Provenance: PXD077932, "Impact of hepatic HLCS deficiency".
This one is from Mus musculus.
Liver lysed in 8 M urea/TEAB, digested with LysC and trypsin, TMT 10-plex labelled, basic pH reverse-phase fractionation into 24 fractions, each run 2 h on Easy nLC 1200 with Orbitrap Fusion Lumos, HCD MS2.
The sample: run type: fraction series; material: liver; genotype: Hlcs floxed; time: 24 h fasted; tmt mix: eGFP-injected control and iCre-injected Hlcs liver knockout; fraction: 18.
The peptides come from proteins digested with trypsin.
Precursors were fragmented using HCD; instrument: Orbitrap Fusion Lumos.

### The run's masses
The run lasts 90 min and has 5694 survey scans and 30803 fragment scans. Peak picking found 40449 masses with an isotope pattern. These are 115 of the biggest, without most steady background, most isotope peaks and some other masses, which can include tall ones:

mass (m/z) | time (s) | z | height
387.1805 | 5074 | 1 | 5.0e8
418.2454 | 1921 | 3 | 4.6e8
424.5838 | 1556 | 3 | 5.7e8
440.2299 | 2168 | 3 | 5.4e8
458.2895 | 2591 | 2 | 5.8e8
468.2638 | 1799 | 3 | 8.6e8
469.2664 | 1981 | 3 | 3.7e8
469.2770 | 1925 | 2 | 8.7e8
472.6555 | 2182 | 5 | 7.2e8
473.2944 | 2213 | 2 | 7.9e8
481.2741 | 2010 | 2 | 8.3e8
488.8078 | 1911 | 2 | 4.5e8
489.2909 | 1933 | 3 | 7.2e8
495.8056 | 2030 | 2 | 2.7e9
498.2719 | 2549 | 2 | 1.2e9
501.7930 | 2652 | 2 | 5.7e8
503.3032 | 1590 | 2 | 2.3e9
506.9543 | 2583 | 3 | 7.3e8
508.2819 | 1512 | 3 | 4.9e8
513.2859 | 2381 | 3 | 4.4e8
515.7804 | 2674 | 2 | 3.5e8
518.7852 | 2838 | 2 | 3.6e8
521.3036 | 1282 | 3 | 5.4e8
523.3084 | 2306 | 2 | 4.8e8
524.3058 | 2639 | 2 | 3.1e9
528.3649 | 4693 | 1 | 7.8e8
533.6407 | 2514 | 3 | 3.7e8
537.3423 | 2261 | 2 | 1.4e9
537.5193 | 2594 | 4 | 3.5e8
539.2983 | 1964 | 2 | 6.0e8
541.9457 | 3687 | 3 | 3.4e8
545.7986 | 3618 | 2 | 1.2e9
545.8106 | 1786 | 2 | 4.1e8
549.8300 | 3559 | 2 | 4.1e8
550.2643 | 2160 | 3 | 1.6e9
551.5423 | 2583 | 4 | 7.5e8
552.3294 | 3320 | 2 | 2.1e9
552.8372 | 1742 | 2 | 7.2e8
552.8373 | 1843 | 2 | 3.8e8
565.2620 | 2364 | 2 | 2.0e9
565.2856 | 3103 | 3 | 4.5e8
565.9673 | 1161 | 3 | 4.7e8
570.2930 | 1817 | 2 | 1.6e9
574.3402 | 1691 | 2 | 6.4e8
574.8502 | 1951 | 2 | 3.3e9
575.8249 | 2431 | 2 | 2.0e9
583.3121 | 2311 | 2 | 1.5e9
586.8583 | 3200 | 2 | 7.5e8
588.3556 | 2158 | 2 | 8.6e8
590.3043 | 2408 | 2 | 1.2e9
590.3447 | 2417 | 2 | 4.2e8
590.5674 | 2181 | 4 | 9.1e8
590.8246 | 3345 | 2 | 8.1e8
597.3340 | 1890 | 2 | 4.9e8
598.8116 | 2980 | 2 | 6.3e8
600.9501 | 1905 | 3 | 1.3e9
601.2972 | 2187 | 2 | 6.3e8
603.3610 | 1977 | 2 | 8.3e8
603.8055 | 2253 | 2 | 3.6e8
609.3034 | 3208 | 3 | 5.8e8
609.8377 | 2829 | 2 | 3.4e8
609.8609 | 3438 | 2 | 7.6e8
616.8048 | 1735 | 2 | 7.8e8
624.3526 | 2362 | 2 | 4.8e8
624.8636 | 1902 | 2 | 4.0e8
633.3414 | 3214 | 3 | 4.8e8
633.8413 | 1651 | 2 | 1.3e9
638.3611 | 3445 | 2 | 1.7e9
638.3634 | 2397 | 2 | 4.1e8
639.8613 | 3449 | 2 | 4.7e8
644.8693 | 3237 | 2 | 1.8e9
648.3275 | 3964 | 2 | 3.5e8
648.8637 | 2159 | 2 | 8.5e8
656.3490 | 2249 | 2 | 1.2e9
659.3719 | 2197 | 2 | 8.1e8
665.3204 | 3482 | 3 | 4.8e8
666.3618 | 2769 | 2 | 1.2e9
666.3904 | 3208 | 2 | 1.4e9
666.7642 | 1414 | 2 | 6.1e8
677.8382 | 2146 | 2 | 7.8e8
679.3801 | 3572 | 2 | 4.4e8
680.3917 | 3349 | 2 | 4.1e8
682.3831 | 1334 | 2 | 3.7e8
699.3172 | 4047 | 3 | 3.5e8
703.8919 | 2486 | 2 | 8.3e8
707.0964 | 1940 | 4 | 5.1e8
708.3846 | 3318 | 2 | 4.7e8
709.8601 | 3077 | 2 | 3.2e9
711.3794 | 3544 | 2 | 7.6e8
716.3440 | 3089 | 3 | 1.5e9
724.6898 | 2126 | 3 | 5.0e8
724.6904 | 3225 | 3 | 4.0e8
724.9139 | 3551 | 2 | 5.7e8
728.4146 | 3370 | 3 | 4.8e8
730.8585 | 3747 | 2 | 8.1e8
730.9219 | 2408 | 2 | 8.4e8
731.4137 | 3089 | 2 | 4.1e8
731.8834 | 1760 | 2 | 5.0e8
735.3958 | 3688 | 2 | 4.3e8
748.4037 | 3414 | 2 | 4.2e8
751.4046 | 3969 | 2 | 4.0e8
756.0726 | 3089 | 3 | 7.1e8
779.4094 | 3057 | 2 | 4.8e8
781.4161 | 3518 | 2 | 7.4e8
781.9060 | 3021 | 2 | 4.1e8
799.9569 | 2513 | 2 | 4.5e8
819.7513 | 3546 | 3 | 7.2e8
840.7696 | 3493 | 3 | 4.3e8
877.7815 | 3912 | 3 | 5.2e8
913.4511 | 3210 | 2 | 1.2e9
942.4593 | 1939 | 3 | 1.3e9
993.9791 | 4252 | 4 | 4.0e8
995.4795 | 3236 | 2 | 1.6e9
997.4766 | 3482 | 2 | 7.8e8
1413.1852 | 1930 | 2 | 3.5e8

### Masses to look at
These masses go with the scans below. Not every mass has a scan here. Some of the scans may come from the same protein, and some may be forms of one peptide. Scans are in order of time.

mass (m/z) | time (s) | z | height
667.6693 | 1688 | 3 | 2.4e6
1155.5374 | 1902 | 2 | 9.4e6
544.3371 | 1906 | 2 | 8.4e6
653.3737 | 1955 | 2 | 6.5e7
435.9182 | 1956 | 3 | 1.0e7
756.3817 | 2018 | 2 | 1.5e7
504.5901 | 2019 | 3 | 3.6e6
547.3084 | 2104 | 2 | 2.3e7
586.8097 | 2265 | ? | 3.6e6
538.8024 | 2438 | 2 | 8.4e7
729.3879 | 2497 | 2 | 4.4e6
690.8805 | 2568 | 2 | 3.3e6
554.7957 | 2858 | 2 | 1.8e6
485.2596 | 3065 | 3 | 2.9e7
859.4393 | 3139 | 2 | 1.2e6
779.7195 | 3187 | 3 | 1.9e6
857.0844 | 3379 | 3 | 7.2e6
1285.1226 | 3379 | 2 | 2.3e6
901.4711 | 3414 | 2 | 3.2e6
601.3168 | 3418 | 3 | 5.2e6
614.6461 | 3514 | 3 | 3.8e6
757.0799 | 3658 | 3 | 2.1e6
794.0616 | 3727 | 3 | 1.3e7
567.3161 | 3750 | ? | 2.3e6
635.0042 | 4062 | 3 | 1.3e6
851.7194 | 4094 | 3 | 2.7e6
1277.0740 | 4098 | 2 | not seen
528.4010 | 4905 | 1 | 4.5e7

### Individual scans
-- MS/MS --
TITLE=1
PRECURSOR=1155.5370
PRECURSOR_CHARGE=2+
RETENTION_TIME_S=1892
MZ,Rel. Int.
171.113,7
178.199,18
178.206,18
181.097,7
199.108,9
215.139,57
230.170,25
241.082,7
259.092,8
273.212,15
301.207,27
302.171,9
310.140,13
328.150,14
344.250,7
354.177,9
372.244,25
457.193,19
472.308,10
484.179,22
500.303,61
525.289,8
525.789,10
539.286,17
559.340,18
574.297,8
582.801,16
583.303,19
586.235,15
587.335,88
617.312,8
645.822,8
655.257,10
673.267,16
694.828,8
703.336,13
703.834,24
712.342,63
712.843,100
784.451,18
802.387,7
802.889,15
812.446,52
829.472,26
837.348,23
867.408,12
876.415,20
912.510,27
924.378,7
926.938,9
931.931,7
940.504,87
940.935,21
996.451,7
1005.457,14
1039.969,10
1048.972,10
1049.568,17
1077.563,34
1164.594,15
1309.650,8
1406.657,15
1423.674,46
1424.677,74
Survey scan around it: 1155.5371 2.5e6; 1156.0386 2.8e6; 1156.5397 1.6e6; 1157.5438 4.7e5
Top hit: [+229.1629]-AAQSPQQHSSGDPTEEESPV
ID confidence: 0.99
Protein: Monocarboxylate transporter 1 (Slc16a1, P53986)
Ion assignments: 215.139: y2 | 302.171: y3 | 301.207: b1 | 372.244: b2 | 500.303: b3 | 587.335: b4 | 812.446: b6 | 940.504: b7 | 1077.563: b8 | 1164.594: b9 | 1423.674: b12 | 712.342: b12^2+ | 617.312: b10-H2O^2+ | 645.822: b11-H2O^2+ | 1406.657: b12-NH3 | 703.336: b12-H2O^2+ | 703.834: b12-NH3^2+ | 802.387: b14-H2O^2+ | 996.451: b17-NH3^2+ | 273.212: a1 | 344.250: a2 | 472.308: a3 | 559.340: a4 | 784.451: a6 | 912.510: a7 | 1049.568: a8 | 171.113: internal PT-CO | 181.097: internal PT-H2O | 199.108: internal PT | 241.082: internal EE-H2O | 259.092: internal EE | 310.140: internal PTE-H2O | 328.150: internal PTE | 354.177: internal PQQ | 457.193: internal PTEE | 586.235: internal PTEEE | 673.267: internal PTEEES | 230.170: cleaved tag | 712.843: b12^2+ M+1 | 1424.677: b12 M+1

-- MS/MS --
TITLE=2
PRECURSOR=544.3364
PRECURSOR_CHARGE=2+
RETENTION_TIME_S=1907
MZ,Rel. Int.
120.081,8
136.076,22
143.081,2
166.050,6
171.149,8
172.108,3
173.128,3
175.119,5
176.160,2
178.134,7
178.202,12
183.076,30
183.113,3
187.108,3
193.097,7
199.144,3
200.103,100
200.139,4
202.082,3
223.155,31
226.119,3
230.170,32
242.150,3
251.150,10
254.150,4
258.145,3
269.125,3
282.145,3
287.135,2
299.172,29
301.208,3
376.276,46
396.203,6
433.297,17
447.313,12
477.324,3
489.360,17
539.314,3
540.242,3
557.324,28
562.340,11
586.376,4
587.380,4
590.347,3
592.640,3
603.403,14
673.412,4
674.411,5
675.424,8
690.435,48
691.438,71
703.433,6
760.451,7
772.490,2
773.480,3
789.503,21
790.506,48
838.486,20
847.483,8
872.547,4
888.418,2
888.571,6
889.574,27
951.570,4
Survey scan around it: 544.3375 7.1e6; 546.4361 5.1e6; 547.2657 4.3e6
Top hit: AQVVSNLK[+229.1629]
ID confidence: 0.99
Protein: Talin-1 (Tln1, P26039)
Ion assignments: 376.276: y1 | 489.360: y2 | 603.403: y3 | 690.435: y4 | 789.503: y5 | 888.571: y6 | 200.103: b2 | 299.172: b3 | 586.376: y3-NH3 | 673.412: y4-NH3 | 183.076: b2-NH3 | 282.145: b3-NH3 | 172.108: a2 | 230.170: cleaved tag

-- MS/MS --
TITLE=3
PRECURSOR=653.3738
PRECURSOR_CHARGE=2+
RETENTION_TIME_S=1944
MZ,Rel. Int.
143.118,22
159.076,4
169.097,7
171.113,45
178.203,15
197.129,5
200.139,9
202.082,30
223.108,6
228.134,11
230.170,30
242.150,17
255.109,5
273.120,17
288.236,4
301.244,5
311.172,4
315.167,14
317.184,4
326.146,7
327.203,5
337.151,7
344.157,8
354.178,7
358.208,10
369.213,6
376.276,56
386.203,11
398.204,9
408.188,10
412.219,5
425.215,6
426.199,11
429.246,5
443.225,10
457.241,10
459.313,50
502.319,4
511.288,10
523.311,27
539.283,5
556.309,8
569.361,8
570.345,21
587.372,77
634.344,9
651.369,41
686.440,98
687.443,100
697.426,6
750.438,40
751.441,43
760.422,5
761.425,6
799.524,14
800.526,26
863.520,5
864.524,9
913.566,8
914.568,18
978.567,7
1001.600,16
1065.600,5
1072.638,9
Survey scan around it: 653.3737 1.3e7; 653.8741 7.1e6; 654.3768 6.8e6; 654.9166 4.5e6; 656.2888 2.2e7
Top hit: VAASNIVQM[+15.9949]K[+229.1629]
ID confidence: 0.99
Protein: Proteasome subunit beta type-2 (Psmb2, Q9R1P3)
Ion assignments: 376.276: y1 | 523.311: y2 | 651.369: y3 | 750.438: y4 | 863.520: y5 | 171.113: b2 | 242.150: b3 | 443.225: b5 | 556.309: b6 | 459.313: y2-CH4SO | 587.372: y3-CH4SO | 634.344: y3-NH3 | 686.440: y4-CH4SO | 799.524: y5-CH4SO | 913.566: y6-CH4SO | 311.172: b4-H2O | 425.215: b5-H2O | 426.199: b5-NH3 | 539.283: b6-NH3 | 143.118: a2 | 255.109: internal ASN-H2O | 273.120: internal ASN | 315.167: internal SNI | 327.203: internal NIV | 344.157: internal AASN | 386.203: internal ASNI | 230.170: cleaved tag

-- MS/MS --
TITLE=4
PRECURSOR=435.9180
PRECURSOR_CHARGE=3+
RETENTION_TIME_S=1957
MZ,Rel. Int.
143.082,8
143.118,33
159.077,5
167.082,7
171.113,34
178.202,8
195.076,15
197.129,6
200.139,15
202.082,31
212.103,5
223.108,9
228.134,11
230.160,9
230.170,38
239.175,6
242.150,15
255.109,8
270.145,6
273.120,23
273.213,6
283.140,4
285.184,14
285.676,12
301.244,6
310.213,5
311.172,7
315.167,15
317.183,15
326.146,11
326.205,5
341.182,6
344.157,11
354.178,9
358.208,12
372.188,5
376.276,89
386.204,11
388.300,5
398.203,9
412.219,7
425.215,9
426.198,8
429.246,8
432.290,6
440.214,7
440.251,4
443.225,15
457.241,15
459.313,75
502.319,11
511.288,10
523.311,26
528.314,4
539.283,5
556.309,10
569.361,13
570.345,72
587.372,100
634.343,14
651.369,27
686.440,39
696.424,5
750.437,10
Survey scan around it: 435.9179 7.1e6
Same neutral mass as scan 3, in a different charge state and at about the same time. Shared peaks include that scan's b2, b3, b5, b6, y1, y2, y3 and y4.
Top hit: VAASNIVQM[+15.9949]K[+229.1629]
ID confidence: 0.99
Protein: Proteasome subunit beta type-2 (Psmb2, Q9R1P3)
Ion assignments: 376.276: y1 | 523.311: y2 | 651.369: y3 | 750.437: y4 | 171.113: b2 | 242.150: b3 | 443.225: b5 | 556.309: b6 | 459.313: y2-CH4SO | 587.372: y3-CH4SO | 634.343: y3-NH3 | 686.440: y4-CH4SO | 311.172: b4-H2O | 425.215: b5-H2O | 426.198: b5-NH3 | 539.283: b6-NH3 | 143.118: a2 | 528.314: a6 | 255.109: internal ASN-H2O | 273.120: internal ASN | 315.167: internal SNI | 344.157: internal AASN | 386.204: internal ASNI | 230.170: cleaved tag

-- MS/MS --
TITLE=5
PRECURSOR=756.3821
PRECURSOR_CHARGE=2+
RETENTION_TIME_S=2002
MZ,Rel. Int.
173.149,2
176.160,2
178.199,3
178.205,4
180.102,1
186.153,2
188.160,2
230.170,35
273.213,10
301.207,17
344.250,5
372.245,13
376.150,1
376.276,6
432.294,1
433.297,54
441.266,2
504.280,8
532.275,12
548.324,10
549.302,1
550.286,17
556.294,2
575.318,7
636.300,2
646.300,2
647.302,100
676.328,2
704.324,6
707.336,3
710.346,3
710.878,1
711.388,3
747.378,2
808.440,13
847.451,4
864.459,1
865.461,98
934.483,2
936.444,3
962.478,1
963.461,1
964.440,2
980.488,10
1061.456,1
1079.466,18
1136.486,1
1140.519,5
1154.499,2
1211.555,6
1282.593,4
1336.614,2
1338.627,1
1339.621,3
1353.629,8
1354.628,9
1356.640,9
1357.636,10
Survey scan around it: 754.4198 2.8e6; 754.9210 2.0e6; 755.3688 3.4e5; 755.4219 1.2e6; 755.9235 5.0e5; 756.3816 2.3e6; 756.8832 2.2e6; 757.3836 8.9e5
Top hit: [+229.1629]-AAC[+57.0215]N[+0.9840]GPYDGK[+229.1629]
ID confidence: 0.99
Protein: Glyoxalase domain-containing protein 4 (Glod4, Q9CPV4)
Ion assignments: 376.276: y1 | 433.297: y2 | 548.324: y3 | 711.388: y4 | 808.440: y5 | 865.461: y6 | 980.488: y7 | 1140.519: y8 | 1211.555: y9 | 301.207: b1 | 372.245: b2 | 532.275: b3 | 647.302: b4 | 704.324: b5 | 964.440: b7 | 1079.466: b8 | 1136.486: b9 | 847.451: y6-H2O | 962.478: y7-H2O | 963.461: y7-NH3 | 1061.456: b8-H2O | 273.213: a1 | 344.250: a2 | 504.280: a3 | 676.328: a5 | 936.444: a7 | 747.378: precursor-H2O^2+ | 376.150: internal PYD | 230.170: cleaved tag

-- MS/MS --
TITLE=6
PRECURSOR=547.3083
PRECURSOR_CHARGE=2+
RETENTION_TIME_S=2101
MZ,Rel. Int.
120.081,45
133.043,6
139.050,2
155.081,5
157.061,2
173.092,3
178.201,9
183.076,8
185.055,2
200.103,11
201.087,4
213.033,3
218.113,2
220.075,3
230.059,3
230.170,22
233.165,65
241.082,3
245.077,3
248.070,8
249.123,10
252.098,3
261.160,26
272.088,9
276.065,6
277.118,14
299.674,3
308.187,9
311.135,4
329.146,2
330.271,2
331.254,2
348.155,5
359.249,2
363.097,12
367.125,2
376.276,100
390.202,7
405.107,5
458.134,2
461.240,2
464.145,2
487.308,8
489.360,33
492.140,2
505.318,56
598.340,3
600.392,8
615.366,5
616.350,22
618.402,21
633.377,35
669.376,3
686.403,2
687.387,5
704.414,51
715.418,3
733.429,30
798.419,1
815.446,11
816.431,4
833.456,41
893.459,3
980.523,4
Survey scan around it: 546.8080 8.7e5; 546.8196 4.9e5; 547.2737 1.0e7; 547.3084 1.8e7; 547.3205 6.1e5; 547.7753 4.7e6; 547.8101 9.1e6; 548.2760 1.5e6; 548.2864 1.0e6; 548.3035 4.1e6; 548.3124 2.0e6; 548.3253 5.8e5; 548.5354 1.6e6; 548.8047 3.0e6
Top hit: LFEAQEK[+229.1629]
ID confidence: 0.99
Protein: Cysteine--tRNA ligase, cytoplasmic (Cars1, Q9ER72)
Ion assignments: 376.276: y1 | 505.318: y2 | 633.377: y3 | 704.414: y4 | 833.456: y5 | 980.523: y6 | 261.160: b2 | 390.202: b3 | 461.240: b4 | 359.249: y1-NH3 | 487.308: y2-H2O | 615.366: y3-H2O | 616.350: y3-NH3 | 686.403: y4-H2O | 687.387: y4-NH3 | 815.446: y5-H2O | 816.431: y5-NH3 | 233.165: a2 | 173.092: internal EA-CO | 183.076: internal EA-H2O | 200.103: internal AQ | 201.087: internal EA | 249.123: internal FE-CO | 277.118: internal FE | 311.135: internal EAQ-H2O | 329.146: internal EAQ | 348.155: internal FEA | 120.081: imm F | 230.170: cleaved tag

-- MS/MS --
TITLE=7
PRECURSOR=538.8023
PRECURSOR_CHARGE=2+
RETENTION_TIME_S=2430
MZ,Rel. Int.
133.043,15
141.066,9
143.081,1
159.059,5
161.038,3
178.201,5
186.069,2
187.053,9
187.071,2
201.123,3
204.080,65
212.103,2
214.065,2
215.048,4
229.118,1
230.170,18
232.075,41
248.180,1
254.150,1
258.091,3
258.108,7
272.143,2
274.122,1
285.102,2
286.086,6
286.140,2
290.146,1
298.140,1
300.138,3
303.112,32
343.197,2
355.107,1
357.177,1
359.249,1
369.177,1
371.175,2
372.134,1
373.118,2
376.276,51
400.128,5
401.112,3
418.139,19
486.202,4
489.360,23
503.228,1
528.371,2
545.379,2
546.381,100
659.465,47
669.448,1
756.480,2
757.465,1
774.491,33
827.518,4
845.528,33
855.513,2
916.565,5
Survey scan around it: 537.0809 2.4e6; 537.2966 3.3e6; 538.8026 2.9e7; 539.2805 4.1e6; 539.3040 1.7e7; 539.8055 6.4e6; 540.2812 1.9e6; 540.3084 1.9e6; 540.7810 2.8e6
Top hit: C[+57.0215]GEALGLK[+229.1629]
ID confidence: 0.99
Protein: General transcription factor II-I (Gtf2i, Q9ESZ8)
Ion assignments: 376.276: y1 | 489.360: y2 | 546.381: y3 | 659.465: y4 | 916.565: y7 | 418.139: b4 | 359.249: y1-NH3 | 528.371: y3-H2O | 400.128: b4-H2O | 133.043: a1 | 187.071: internal GE | 258.108: internal GEA | 230.170: cleaved tag

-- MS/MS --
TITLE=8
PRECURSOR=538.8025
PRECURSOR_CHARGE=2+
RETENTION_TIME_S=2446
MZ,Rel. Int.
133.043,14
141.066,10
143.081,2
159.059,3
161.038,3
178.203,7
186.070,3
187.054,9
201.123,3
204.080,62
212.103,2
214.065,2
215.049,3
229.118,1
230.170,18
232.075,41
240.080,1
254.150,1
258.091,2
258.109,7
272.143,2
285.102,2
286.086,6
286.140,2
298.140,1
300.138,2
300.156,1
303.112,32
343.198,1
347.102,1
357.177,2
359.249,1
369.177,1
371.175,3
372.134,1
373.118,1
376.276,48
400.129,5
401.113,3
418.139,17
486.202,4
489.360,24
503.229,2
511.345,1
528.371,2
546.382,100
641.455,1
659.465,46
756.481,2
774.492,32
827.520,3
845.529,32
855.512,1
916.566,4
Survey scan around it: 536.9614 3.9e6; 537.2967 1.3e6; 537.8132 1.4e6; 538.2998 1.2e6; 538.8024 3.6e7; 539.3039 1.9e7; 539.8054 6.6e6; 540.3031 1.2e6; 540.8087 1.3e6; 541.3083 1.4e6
Same precursor as scan 7 and at about the same time. The peaks in common include scan 7's b4, y1, y2, y3, y4 and y7.
Top hit: C[+57.0215]GEALGLK[+229.1629]
ID confidence: 0.99
Protein: General transcription factor II-I (Gtf2i, Q9ESZ8)
Ion assignments: 376.276: y1 | 489.360: y2 | 546.382: y3 | 659.465: y4 | 916.566: y7 | 347.102: b3 | 418.139: b4 | 359.249: y1-NH3 | 528.371: y3-H2O | 641.455: y4-H2O | 400.129: b4-H2O | 133.043: a1 | 258.109: internal GEA | 230.170: cleaved tag

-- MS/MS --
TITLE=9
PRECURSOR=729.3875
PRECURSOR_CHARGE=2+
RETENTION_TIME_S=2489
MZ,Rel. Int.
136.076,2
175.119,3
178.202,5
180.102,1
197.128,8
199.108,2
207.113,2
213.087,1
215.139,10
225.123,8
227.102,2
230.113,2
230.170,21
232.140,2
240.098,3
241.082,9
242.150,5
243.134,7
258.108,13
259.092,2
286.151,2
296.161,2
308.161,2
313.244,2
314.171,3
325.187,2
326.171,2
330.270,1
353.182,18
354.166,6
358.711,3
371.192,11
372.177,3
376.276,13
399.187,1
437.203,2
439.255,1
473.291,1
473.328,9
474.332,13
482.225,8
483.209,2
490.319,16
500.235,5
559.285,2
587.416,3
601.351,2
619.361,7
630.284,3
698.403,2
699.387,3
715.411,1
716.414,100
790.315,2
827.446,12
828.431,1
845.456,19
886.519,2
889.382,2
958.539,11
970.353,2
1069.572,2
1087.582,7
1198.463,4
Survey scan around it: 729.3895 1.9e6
Top hit: ELQELEPENK[+229.1629]
ID confidence: 0.99
Protein: Geranylgeranyl transferase type-2 subunit alpha (Rabggta, Q9JHK4)
Ion assignments: 376.276: y1 | 490.319: y2 | 619.361: y3 | 716.414: y4 | 845.456: y5 | 958.539: y6 | 1087.582: y7 | 243.134: b2 | 371.192: b3 | 500.235: b4 | 473.291: y2-NH3 | 601.351: y3-H2O | 698.403: y4-H2O | 699.387: y4-NH3 | 827.446: y5-H2O | 828.431: y5-NH3 | 1069.572: y7-H2O | 225.123: b2-H2O | 353.182: b3-H2O | 354.166: b3-NH3 | 482.225: b4-H2O | 483.209: b4-NH3 | 215.139: a2 | 199.108: internal EP-CO | 227.102: internal EP | 230.113: internal QE-CO | 240.098: internal QE-H2O | 242.150: internal LQ | 258.108: internal QE | 372.177: internal ELE | 230.170: cleaved tag

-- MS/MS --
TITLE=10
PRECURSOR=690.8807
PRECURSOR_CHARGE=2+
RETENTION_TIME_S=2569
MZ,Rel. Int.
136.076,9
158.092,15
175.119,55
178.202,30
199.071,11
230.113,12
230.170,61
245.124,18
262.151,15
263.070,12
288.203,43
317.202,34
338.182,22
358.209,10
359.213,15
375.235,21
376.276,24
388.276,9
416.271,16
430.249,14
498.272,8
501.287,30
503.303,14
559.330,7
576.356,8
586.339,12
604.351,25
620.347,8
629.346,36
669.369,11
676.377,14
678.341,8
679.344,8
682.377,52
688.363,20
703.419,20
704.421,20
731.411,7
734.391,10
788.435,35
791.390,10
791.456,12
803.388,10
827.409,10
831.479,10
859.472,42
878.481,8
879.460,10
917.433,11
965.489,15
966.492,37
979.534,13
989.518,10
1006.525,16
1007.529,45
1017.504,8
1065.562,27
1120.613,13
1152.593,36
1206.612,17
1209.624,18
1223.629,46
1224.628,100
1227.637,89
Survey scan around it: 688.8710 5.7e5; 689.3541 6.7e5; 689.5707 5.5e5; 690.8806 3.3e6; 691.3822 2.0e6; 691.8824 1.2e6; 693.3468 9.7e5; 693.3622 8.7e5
Top hit: [+229.1629]-SVSTVSSELSR
ID confidence: 0.99
Protein: Lipid transferase CIDEB (Cideb, O70303)
Ion assignments: 175.119: y1 | 262.151: y2 | 375.235: y3 | 678.341: y6 | 965.489: y9 | 317.202: b1 | 416.271: b2 | 503.303: b3 | 604.351: b4 | 703.419: b5 | 1006.525: b8 | 158.092: y1-NH3 | 245.124: y2-NH3 | 358.209: y3-NH3 | 586.339: b4-H2O | 859.472: b7-H2O | 388.276: a2 | 576.356: a4 | 230.170: cleaved tag

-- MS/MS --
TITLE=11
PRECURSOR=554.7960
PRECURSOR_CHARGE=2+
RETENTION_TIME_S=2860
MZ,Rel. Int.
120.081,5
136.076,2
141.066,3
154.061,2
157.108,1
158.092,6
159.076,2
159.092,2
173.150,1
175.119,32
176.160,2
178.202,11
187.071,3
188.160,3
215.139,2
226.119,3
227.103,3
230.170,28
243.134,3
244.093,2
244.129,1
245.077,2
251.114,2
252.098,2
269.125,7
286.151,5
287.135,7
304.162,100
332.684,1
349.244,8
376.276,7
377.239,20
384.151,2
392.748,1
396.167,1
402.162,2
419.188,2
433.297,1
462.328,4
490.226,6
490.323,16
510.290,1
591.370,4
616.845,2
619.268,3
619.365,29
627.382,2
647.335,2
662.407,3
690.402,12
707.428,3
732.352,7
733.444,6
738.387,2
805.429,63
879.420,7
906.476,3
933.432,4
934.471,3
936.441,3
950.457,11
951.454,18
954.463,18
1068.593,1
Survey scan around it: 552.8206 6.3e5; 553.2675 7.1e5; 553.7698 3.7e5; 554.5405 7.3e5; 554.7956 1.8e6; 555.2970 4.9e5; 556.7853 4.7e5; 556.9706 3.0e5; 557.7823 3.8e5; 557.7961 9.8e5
Top hit: [+229.1629]-FLEADER
ID confidence: 0.99
Protein: Geranylgeranyl transferase type-2 subunit alpha (Rabggta, Q9JHK4)
Ion assignments: 175.119: y1 | 304.162: y2 | 419.188: y3 | 490.226: y4 | 619.268: y5 | 732.352: y6 | 377.239: b1 | 490.323: b2 | 619.365: b3 | 690.402: b4 | 805.429: b5 | 934.471: b6 | 157.108: y1-H2O | 158.092: y1-NH3 | 286.151: y2-H2O | 287.135: y2-NH3 | 402.162: y3-NH3 | 349.244: a1 | 462.328: a2 | 591.370: a3 | 662.407: a4 | 906.476: a6 | 159.076: internal AD-CO | 187.071: internal AD | 215.139: internal LE-CO | 243.134: internal LE | 245.077: internal DE | 120.081: imm F | 230.170: cleaved tag

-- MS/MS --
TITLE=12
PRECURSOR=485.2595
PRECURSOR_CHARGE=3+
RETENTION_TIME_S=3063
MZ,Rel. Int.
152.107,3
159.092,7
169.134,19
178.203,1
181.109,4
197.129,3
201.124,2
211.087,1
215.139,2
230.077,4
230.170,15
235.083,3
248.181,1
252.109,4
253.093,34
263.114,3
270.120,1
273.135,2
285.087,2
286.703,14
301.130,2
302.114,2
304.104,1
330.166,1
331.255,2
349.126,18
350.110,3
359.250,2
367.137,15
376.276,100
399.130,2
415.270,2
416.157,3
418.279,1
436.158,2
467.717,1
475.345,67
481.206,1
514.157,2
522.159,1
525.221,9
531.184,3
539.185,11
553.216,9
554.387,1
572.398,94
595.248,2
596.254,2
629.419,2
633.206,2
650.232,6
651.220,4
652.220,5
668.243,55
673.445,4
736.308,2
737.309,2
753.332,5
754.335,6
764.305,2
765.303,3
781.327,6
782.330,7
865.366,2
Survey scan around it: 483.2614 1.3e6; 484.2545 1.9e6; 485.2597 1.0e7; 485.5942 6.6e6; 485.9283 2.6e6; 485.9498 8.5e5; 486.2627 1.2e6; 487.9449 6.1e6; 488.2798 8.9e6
Top hit: HDNWDLTPVK[+229.1629]
ID confidence: 0.99
Protein: Serum paraoxonase/lactonase 3 (Pon3, Q62087)
Ion assignments: 376.276: y1 | 475.345: y2 | 572.398: y3 | 286.703: y3^2+ | 673.445: y4 | 253.093: b2 | 367.137: b3 | 553.216: b4 | 668.243: b5 | 781.327: b6 | 359.250: y1-NH3 | 554.387: y3-H2O | 235.083: b2-H2O | 349.126: b3-H2O | 350.110: b3-NH3 | 650.232: b5-H2O | 651.220: b5-NH3 | 764.305: b6-NH3 | 525.221: a4 | 753.332: a6 | 169.134: internal PV-CO | 197.129: internal PV | 215.139: internal LT | 230.077: internal DN | 273.135: internal NW-CO | 301.130: internal NW | 302.114: internal WD | 330.166: internal DLT | 416.157: internal DNW | 531.184: internal DNWD | 159.092: imm W | 230.170: cleaved tag

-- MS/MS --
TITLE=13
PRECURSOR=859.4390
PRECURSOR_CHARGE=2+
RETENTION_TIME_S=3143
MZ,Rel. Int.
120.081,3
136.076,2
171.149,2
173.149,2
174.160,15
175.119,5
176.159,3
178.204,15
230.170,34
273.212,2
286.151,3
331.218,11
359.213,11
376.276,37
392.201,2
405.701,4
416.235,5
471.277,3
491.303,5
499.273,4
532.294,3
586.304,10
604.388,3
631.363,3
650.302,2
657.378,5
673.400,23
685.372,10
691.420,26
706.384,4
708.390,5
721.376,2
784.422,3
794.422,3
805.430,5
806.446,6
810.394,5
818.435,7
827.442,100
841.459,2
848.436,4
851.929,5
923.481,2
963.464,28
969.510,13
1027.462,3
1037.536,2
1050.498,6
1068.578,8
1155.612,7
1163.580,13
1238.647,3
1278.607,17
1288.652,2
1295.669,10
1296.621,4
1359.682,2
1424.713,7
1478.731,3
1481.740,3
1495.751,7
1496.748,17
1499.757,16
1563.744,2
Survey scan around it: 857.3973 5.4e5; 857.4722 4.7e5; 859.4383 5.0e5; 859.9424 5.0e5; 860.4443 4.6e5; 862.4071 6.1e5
Top hit: [+229.1629]-EGM[+15.9949]SVYDSLDK[+229.1629]
ID confidence: 0.99
Protein: Serine/threonine-protein kinase A-Raf (Araf, P04627)
Ion assignments: 376.276: y1 | 491.303: y2 | 604.388: y3 | 691.420: y4 | 806.446: y5 | 969.510: y6 | 1068.578: y7 | 1155.612: y8 | 359.213: b1 | 416.235: b2 | 650.302: b4 | 1027.462: b7 | 1238.647: y9-CH4SO | 1295.669: y10-CH4SO | 499.273: b3-CH4SO | 586.304: b4-CH4SO | 685.372: b5-CH4SO | 848.436: b6-CH4SO | 963.464: b7-CH4SO | 1050.498: b8-CH4SO | 1163.580: b9-CH4SO | 1278.607: b10-CH4SO | 331.218: a1 | 827.442: precursor-CH4SO^2+ | 136.076: imm Y | 230.170: cleaved tag

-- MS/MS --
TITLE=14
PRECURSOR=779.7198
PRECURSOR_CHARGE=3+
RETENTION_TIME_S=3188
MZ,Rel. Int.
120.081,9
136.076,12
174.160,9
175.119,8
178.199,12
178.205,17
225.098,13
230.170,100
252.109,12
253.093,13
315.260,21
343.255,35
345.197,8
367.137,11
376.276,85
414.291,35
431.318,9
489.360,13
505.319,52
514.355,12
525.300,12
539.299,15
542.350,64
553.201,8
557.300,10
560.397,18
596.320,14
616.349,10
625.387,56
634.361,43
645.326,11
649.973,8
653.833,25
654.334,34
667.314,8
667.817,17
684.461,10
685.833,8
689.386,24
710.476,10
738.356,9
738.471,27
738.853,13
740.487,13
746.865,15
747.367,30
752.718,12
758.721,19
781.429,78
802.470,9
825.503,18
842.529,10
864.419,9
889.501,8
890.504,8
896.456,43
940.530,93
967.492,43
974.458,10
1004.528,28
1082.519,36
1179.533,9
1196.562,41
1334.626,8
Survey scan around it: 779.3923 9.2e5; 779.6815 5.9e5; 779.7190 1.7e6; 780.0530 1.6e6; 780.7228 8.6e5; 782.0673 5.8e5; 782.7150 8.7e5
Top hit: [+229.1629]-LAQM[+15.9949]ISDHNDADFEEK[+229.1629]
ID confidence: 0.99
Protein: Ubiquitin-associated protein 2-like (Ubap2l, Q80X50)
Ion assignments: 376.276: y1 | 505.319: y2 | 634.361: y3 | 781.429: y4 | 896.456: y5 | 967.492: y6 | 1082.519: y7 | 1196.562: y8 | 667.314: y9^2+ | 343.255: b1 | 414.291: b2 | 542.350: b3 | 689.386: b4 | 802.470: b5 | 889.501: b6 | 1004.528: b7 | 685.833: b10^2+ | 616.349: y3-H2O | 1179.533: y8-NH3 | 625.387: b4-CH4SO | 738.471: b5-CH4SO | 825.503: b6-CH4SO | 940.530: b7-CH4SO | 315.260: a1 | 514.355: a3 | 225.098: internal DH-CO | 252.109: internal HN | 253.093: internal DH | 367.137: internal DHN | 120.081: imm F | 230.170: cleaved tag | 890.504: b6 M+1

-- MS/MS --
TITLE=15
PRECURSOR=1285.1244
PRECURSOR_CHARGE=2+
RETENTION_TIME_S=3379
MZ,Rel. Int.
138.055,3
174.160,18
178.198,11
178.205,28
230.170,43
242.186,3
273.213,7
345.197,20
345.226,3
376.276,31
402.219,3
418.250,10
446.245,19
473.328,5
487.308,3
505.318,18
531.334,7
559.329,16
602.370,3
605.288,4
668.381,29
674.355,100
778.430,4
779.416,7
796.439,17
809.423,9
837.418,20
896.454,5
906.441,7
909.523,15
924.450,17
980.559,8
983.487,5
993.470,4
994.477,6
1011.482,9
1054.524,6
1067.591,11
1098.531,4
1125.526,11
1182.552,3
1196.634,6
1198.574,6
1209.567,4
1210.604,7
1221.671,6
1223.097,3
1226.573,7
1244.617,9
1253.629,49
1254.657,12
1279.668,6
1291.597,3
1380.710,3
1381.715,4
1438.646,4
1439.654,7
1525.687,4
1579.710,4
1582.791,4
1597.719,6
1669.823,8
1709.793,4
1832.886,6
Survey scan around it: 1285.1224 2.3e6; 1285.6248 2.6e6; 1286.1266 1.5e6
Top hit: [+229.1629]-DTLDYSSNTM[+15.9949]ESALQYEK[+229.1629]
ID confidence: 0.99
Protein: Cysteine--tRNA ligase, cytoplasmic (Cars1, Q9ER72)
Ion assignments: 376.276: y1 | 505.318: y2 | 668.381: y3 | 796.439: y4 | 909.523: y5 | 980.559: y6 | 1067.591: y7 | 1196.634: y8 | 345.197: b1 | 446.245: b2 | 559.329: b3 | 674.355: b4 | 837.418: b5 | 924.450: b6 | 1011.482: b7 | 1125.526: b8 | 1226.573: b9 | 487.308: y2-H2O | 778.430: y4-H2O | 779.416: y4-NH3 | 1279.668: y9-CH4SO | 906.441: b6-H2O | 993.470: b7-H2O | 1438.646: b11-CH4SO | 1525.687: b12-CH4SO | 418.250: a2 | 531.334: a3 | 809.423: a5 | 896.454: a6 | 983.487: a7 | 1198.574: a9 | 230.170: cleaved tag

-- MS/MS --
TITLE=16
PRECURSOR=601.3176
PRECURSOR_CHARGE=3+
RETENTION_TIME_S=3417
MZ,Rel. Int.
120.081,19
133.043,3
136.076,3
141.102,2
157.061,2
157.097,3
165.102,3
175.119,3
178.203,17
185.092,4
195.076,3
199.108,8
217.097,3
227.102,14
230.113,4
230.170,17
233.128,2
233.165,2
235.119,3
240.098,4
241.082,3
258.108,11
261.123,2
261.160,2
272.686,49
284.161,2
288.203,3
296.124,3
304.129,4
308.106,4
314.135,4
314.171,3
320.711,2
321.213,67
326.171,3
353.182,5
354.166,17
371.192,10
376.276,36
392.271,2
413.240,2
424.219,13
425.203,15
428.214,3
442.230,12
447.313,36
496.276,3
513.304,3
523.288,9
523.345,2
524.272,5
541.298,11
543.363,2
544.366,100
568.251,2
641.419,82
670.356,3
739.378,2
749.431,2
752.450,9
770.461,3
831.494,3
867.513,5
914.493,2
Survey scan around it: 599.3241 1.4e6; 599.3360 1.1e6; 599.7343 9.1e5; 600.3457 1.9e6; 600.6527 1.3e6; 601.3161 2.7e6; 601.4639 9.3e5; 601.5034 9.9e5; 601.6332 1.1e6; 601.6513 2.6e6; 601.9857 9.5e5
Top hit: QELAVFC[+57.0215]SPEPPAK[+229.1629]
ID confidence: 0.99
Protein: Talin-1 (Tln1, P26039)
Ion assignments: 376.276: y1 | 447.313: y2 | 544.366: y3 | 272.686: y3^2+ | 641.419: y4 | 321.213: y4^2+ | 770.461: y5 | 867.513: y6 | 258.108: b2 | 371.192: b3 | 442.230: b4 | 541.298: b5 | 752.450: y5-H2O | 240.098: b2-H2O | 241.082: b2-NH3 | 353.182: b3-H2O | 354.166: b3-NH3 | 424.219: b4-H2O | 425.203: b4-NH3 | 523.288: b5-H2O | 524.272: b5-NH3 | 670.356: b6-H2O | 230.113: a2 | 513.304: a5 | 157.097: internal SP-CO | 185.092: internal SP | 199.108: internal PE-CO | 227.102: internal PE | 296.124: internal SPE-H2O | 308.106: internal FC[+57.0215] | 314.135: internal SPE | 314.171: internal ELA | 413.240: internal ELAV | 120.081: imm F | 133.043: imm C(cam) | 230.170: cleaved tag

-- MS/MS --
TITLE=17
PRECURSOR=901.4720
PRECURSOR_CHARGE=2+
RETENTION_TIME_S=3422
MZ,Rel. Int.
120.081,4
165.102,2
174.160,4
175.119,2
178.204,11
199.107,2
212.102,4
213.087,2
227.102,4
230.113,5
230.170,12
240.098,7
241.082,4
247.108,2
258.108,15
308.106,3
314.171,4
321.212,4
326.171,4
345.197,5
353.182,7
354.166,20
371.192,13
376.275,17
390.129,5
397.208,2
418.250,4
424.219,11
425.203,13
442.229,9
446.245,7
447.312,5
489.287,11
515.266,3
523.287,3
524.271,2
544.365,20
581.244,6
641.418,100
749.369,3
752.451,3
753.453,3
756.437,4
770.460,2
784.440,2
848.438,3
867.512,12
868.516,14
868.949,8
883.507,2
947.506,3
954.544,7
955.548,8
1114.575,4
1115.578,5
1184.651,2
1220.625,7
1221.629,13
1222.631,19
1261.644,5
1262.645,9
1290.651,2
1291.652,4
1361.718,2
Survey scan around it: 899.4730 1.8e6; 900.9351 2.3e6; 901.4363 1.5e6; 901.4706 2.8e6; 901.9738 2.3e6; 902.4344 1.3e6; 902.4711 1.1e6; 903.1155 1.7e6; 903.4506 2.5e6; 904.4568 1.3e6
The same neutral mass as scan 16, in a different charge state and at about the same time. Shared peaks include scan 16's b3, b4, y1, y2, y3, y4, y5 and y6.
Top hit: QELAVFC[+57.0215]SPEPPAK[+229.1629]
ID confidence: 0.99
Protein: Talin-1 (Tln1, P26039)
Ion assignments: 376.275: y1 | 447.312: y2 | 544.365: y3 | 641.418: y4 | 770.460: y5 | 867.512: y6 | 954.544: y7 | 1114.575: y8 | 1261.644: y9 | 258.108: b2 | 371.192: b3 | 442.229: b4 | 752.451: y5-H2O | 240.098: b2-H2O | 241.082: b2-NH3 | 353.182: b3-H2O | 354.166: b3-NH3 | 424.219: b4-H2O | 425.203: b4-NH3 | 523.287: b5-H2O | 524.271: b5-NH3 | 230.113: a2 | 199.107: internal PE-CO | 227.102: internal PE | 308.106: internal FC[+57.0215] | 314.171: internal ELA | 120.081: imm F | 230.170: cleaved tag | 955.548: y7 M+1 | 1115.578: y8 M+1

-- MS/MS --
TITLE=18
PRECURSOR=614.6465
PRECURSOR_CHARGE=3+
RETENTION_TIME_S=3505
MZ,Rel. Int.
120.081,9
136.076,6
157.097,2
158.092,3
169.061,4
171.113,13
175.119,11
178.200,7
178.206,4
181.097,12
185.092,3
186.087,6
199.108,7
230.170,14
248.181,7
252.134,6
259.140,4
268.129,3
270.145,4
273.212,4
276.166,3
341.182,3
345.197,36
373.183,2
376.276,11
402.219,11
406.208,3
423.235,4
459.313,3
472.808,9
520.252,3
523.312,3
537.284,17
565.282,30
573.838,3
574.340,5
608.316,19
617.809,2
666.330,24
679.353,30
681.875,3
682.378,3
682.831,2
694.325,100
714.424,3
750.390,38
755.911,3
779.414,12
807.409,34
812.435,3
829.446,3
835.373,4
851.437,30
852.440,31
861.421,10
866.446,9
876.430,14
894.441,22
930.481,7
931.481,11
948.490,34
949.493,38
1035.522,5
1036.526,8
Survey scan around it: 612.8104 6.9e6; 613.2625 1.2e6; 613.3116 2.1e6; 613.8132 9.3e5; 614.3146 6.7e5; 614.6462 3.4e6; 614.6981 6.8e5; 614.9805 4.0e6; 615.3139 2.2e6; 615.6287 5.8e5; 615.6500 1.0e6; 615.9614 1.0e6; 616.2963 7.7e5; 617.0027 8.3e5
Top hit: [+229.1629]-N[+0.9840]GYELSPTAAANFTR
ID confidence: 0.99
Protein: Proteasome subunit beta type-2 (Psmb2, Q9R1P3)
Ion assignments: 175.119: y1 | 276.166: y2 | 423.235: y3 | 608.316: y5 | 679.353: y6 | 750.390: y7 | 851.437: y8 | 948.490: y9 | 1035.522: y10 | 345.197: b1 | 402.219: b2 | 565.282: b3 | 694.325: b4 | 807.409: b5 | 894.441: b6 | 158.092: y1-NH3 | 259.140: y2-NH3 | 406.208: y3-NH3 | 520.252: y4-NH3 | 930.481: y9-H2O | 876.430: b6-H2O | 666.330: a4 | 779.414: a5 | 866.446: a6 | 157.097: internal SP-CO | 171.113: internal PT-CO | 181.097: internal PT-H2O | 185.092: internal SP | 186.087: internal AN | 199.108: internal PT | 252.134: internal PTA-H2O | 270.145: internal PTA | 341.182: internal PTAA | 120.081: imm F | 136.076: imm Y | 230.170: cleaved tag | 852.440: y8 M+1 | 949.493: y9 M+1

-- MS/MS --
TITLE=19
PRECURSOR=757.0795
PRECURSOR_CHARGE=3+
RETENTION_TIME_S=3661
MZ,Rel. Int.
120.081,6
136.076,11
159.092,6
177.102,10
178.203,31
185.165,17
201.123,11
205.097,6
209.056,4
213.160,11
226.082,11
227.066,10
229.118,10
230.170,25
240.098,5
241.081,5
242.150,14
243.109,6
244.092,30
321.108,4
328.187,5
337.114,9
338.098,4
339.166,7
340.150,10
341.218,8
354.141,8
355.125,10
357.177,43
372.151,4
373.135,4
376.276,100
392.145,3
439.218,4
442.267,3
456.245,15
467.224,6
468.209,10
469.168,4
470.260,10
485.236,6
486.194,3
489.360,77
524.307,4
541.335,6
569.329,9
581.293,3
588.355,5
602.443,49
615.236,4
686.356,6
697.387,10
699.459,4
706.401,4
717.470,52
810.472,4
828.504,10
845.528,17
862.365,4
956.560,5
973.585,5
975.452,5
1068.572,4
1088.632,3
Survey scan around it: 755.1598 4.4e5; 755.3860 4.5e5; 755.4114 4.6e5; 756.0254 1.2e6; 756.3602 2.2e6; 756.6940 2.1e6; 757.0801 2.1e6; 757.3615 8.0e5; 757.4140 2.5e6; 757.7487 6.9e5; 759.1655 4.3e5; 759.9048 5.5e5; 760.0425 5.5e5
Top hit: VLQDLQLDQENQQDLLK[+229.1629]
ID confidence: 0.99
Protein: Leucine zipper transcription factor-like protein 1 (Lztfl1, Q9JHQ5)
Ion assignments: 376.276: y1 | 489.360: y2 | 602.443: y3 | 717.470: y4 | 845.528: y5 | 973.585: y6 | 213.160: b2 | 341.218: b3 | 456.245: b4 | 569.329: b5 | 697.387: b6 | 810.472: b7 | 699.459: y4-H2O | 828.504: y5-NH3 | 956.560: y6-NH3 | 439.218: b4-NH3 | 185.165: a2 | 541.335: a5 | 201.123: internal DL-CO | 229.118: internal DL | 242.150: internal LQ | 243.109: internal NQ | 244.092: internal QD | 354.141: internal QEN-H2O | 355.125: internal DQE-H2O | 357.177: internal LQD | 372.151: internal QEN | 373.135: internal DQE | 470.260: internal LQDL | 485.236: internal QDLQ | 486.194: internal NQQD | 230.170: cleaved tag

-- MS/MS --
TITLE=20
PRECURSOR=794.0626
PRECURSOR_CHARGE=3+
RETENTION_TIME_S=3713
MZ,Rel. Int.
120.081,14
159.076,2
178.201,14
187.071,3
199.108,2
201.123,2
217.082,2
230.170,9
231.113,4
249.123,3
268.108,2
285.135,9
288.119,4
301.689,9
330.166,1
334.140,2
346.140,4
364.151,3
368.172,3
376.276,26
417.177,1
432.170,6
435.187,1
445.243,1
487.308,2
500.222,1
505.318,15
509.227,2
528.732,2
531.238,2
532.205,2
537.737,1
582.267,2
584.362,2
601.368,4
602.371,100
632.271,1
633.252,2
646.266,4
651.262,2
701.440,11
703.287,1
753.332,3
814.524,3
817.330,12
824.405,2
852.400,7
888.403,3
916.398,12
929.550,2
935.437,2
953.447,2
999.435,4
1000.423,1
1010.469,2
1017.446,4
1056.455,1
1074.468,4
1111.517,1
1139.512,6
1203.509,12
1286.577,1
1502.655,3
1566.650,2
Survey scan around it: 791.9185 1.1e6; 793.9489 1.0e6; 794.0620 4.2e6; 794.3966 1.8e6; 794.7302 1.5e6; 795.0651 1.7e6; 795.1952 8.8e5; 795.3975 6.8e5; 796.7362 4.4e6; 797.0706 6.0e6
Top hit: FHM[+15.9949]VDGNVTGEFTDLVPEK[+229.1629]
ID confidence: 0.99
Protein: Activator of 90 kDa heat shock protein ATPase homolog 1 (Ahsa1, Q8BK64)
Ion assignments: 376.276: y1 | 505.318: y2 | 602.371: y3 | 301.689: y3^2+ | 701.440: y4 | 814.524: y5 | 929.550: y6 | 285.135: b2 | 432.170: b3 | 531.238: b4 | 646.266: b5 | 703.287: b6 | 817.330: b7 | 916.398: b8 | 1017.446: b9 | 509.227: b9^2+ | 1074.468: b10 | 537.737: b10^2+ | 1203.509: b11 | 1566.650: b14 | 487.308: y2-H2O | 584.362: y3-H2O | 368.172: b3-CH4SO | 582.267: b5-CH4SO | 753.332: b7-CH4SO | 852.400: b8-CH4SO | 953.447: b9-CH4SO | 999.435: b9-H2O | 1000.423: b9-NH3 | 500.222: b9-H2O^2+ | 1010.469: b10-CH4SO | 1056.455: b10-H2O | 528.732: b10-H2O^2+ | 1139.512: b11-CH4SO | 1286.577: b12-CH4SO | 1502.655: b14-CH4SO | 888.403: a8 | 159.076: internal TG | 187.071: internal GE | 201.123: internal VT | 217.082: internal TD | 231.113: internal FT-H2O | 249.123: internal FT | 288.119: internal TGE | 330.166: internal TDL | 334.140: internal GEF | 346.140: internal FTD-H2O | 364.151: internal FTD | 435.187: internal TGEF | 120.081: imm F | 230.170: cleaved tag

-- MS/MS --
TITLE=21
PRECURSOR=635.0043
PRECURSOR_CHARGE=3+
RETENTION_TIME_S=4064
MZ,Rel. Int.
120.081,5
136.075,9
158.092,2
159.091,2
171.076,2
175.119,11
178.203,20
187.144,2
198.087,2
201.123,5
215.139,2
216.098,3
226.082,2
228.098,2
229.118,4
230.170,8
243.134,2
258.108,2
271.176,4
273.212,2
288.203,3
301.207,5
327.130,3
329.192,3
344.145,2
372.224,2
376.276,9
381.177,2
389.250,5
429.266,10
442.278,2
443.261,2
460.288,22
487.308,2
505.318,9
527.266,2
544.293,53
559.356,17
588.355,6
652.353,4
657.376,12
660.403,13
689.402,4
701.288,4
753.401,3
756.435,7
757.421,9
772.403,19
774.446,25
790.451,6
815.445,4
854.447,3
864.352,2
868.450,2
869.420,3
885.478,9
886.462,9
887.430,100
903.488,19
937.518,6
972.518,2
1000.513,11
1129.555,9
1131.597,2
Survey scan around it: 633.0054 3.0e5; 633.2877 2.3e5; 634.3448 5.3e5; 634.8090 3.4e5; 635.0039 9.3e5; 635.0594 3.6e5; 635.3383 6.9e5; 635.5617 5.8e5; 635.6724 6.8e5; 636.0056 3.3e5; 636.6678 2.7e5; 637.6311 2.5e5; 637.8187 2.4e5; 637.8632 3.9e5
Top hit: [+229.1629]-AQDLDDLENTVATLR
ID confidence: 0.99
Protein: Leucine zipper transcription factor-like protein 1 (Lztfl1, Q9JHQ5)
Ion assignments: 175.119: y1 | 288.203: y2 | 389.250: y3 | 460.288: y4 | 559.356: y5 | 660.403: y6 | 774.446: y7 | 903.488: y8 | 1131.597: y10 | 301.207: b1 | 429.266: b2 | 544.293: b3 | 657.376: b4 | 772.403: b5 | 887.430: b6 | 1000.513: b7 | 1129.555: b8 | 158.092: y1-NH3 | 271.176: y2-NH3 | 372.224: y3-NH3 | 442.278: y4-H2O | 443.261: y4-NH3 | 756.435: y7-H2O | 757.421: y7-NH3 | 885.478: y8-H2O | 886.462: y8-NH3 | 527.266: b3-NH3 | 869.420: b6-H2O | 273.212: a1 | 972.518: a7 | 187.144: internal TL-CO | 198.087: internal NT-H2O | 201.123: internal TV | 215.139: internal TL | 216.098: internal NT | 229.118: internal DL | 243.134: internal LE | 344.145: internal DLD | 230.170: cleaved tag

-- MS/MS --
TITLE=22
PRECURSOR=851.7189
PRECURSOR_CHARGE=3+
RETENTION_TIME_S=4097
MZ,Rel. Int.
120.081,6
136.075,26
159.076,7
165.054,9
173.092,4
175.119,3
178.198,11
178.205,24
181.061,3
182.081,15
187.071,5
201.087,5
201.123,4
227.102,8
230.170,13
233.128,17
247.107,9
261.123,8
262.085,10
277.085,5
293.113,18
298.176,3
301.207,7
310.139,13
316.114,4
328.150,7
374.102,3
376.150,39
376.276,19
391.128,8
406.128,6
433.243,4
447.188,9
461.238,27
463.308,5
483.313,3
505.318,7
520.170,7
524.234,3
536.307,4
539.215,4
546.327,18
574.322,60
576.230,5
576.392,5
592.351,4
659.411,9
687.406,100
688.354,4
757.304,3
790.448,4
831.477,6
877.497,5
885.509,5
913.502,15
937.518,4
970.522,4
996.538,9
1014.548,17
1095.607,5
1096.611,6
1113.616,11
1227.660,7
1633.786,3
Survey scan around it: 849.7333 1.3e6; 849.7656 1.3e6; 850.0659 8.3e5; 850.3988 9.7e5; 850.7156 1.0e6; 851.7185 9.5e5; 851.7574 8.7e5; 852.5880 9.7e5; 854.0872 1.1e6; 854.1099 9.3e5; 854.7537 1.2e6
Top hit: [+229.1629]-AC[+57.0215]LLPETVNM[+15.9949]EEYPYDAEY at M+1
ID confidence: 0.99
Protein: Aldose reductase-related protein 2 (Akr1b8, P45377)
Ion assignments: 182.081: y1 | 757.304: y6 | 301.207: b1 | 461.238: b2 | 574.322: b3 | 687.406: b4 | 913.502: b6 | 1014.548: b7 | 1113.616: b8 | 1227.660: b9 | 293.113: y2-H2O | 996.538: b7-H2O | 1095.607: b8-H2O | 433.243: a2 | 546.327: a3 | 659.411: a4 | 885.509: a6 | 159.076: internal DA-CO | 173.092: internal AE-CO | 187.071: internal DA | 201.087: internal AE | 201.123: internal TV | 227.102: internal PE | 233.128: internal YP-CO | 261.123: internal YP | 262.085: internal NM[+15.9949] | 277.085: internal M[+15.9949]E | 310.139: internal PET-H2O | 316.114: internal DAE | 328.150: internal PET | 376.150: internal PYD | 391.128: internal NM[+15.9949]E | 406.128: internal M[+15.9949]EE | 447.188: internal PYDA | 520.170: internal NM[+15.9949]EE | 539.215: internal YPYD | 576.230: internal PYDAE | 136.075: imm Y | 230.170: cleaved tag | 1096.611: b8-H2O M+1

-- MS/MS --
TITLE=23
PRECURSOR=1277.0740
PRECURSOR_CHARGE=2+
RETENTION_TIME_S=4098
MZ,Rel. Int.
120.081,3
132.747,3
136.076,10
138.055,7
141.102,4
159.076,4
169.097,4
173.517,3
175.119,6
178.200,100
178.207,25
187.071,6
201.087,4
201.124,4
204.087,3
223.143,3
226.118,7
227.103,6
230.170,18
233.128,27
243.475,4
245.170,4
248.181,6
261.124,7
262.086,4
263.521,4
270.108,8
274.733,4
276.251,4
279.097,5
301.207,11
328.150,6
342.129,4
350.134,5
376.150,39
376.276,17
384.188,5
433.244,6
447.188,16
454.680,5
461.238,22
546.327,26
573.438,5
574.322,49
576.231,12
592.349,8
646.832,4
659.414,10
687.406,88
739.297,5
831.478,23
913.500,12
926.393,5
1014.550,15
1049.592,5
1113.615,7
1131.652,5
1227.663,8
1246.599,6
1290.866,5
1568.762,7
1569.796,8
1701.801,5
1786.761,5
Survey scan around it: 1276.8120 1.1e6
Top hit: [+229.1629]-AC[+57.0215]LLPETVNM[+15.9949]EEYPYDAEY at M+1
ID confidence: 0.75
Protein: Aldose reductase-related protein 2 (Akr1b8, P45377), if the peptide is right
Ion assignments: 301.207: b1 | 461.238: b2 | 574.322: b3 | 687.406: b4 | 913.500: b6 | 1014.550: b7 | 1113.615: b8 | 1227.663: b9 | 739.297: y6-H2O | 433.244: a2 | 546.327: a3 | 659.414: a4 | 328.150: internal PET | 350.134: internal YDA | 376.150: internal PYD | 447.188: internal PYDA | 576.231: internal PYDAE | 136.076: imm Y | 230.170: cleaved tag

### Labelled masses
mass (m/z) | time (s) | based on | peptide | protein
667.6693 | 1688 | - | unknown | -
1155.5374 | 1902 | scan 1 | [+229.1629]-AAQSPQQHSSGDPTEEESPV | Slc16a1
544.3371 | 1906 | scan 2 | AQVVSNLK[+229.1629] | Tln1
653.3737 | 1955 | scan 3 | VAASNIVQM[+15.9949]K[+229.1629] | Psmb2
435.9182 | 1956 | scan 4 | VAASNIVQM[+15.9949]K[+229.1629] | Psmb2
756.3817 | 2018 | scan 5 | [+229.1629]-AAC[+57.0215]N[+0.9840]GPYDGK[+229.1629] | Glod4
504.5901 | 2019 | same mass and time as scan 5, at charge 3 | [+229.1629]-AAC[+57.0215]N[+0.9840]GPYDGK[+229.1629] | Glod4
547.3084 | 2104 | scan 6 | LFEAQEK[+229.1629] | Cars1
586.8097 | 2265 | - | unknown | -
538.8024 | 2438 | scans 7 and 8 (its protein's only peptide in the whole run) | C[+57.0215]GEALGLK[+229.1629] | Gtf2i (rests on one peptide)
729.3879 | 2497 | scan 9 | ELQELEPENK[+229.1629] | Rabggta
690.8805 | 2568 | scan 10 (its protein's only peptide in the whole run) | [+229.1629]-SVSTVSSELSR | Cideb (rests on one peptide)
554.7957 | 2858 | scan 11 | [+229.1629]-FLEADER | Rabggta
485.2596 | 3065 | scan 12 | HDNWDLTPVK[+229.1629] | Pon3
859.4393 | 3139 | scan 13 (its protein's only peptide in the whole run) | [+229.1629]-EGM[+15.9949]SVYDSLDK[+229.1629] | Araf (rests on one peptide)
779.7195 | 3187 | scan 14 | [+229.1629]-LAQM[+15.9949]ISDHNDADFEEK[+229.1629] | Ubap2l
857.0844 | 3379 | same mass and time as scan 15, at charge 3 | [+229.1629]-DTLDYSSNTM[+15.9949]ESALQYEK[+229.1629] | Cars1
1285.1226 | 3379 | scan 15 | [+229.1629]-DTLDYSSNTM[+15.9949]ESALQYEK[+229.1629] | Cars1
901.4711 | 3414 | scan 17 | QELAVFC[+57.0215]SPEPPAK[+229.1629] | Tln1
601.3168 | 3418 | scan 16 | QELAVFC[+57.0215]SPEPPAK[+229.1629] | Tln1
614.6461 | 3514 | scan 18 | [+229.1629]-N[+0.9840]GYELSPTAAANFTR | Psmb2
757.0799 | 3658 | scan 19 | VLQDLQLDQENQQDLLK[+229.1629] | Lztfl1
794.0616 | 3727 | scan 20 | FHM[+15.9949]VDGNVTGEFTDLVPEK[+229.1629] | Ahsa1
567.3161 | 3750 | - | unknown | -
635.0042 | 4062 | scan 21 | [+229.1629]-AQDLDDLENTVATLR | Lztfl1
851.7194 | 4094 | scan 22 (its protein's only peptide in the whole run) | [+229.1629]-AC[+57.0215]LLPETVNM[+15.9949]EEYPYDAEY at M+1 | Akr1b8 (rests on one peptide)
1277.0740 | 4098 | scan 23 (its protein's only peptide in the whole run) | [+229.1629]-AC[+57.0215]LLPETVNM[+15.9949]EEYPYDAEY at M+1 (uncertain) | Akr1b8, if the peptide is right (rests on one peptide)
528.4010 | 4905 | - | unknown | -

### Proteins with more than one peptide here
- Scans 2, 16 and 17: 2 peptides of Talin-1 (Tln1, P26039). These scans cover residues 1299-1306 and 2155-2168 of its 2541 residues.
- Scans 3, 4 and 18: 2 peptides of Proteasome subunit beta type-2 (Psmb2, Q9R1P3). These scans cover residues 20-29 and 71-85 of its 201 residues.
- Scans 6 and 15: 2 peptides of Cysteine--tRNA ligase, cytoplasmic (Cars1, Q9ER72). These scans cover residues 523-540 and 810-816 of its 831 residues.
- Scans 9 and 11: 2 peptides of Geranylgeranyl transferase type-2 subunit alpha (Rabggta, Q9JHK4). These scans cover residues 135-141 and 373-382 of its 567 residues.
- Scans 19 and 21: 2 peptides of Leucine zipper transcription factor-like protein 1 (Lztfl1, Q9JHQ5). These scans cover residues 188-219 of its 299 residues.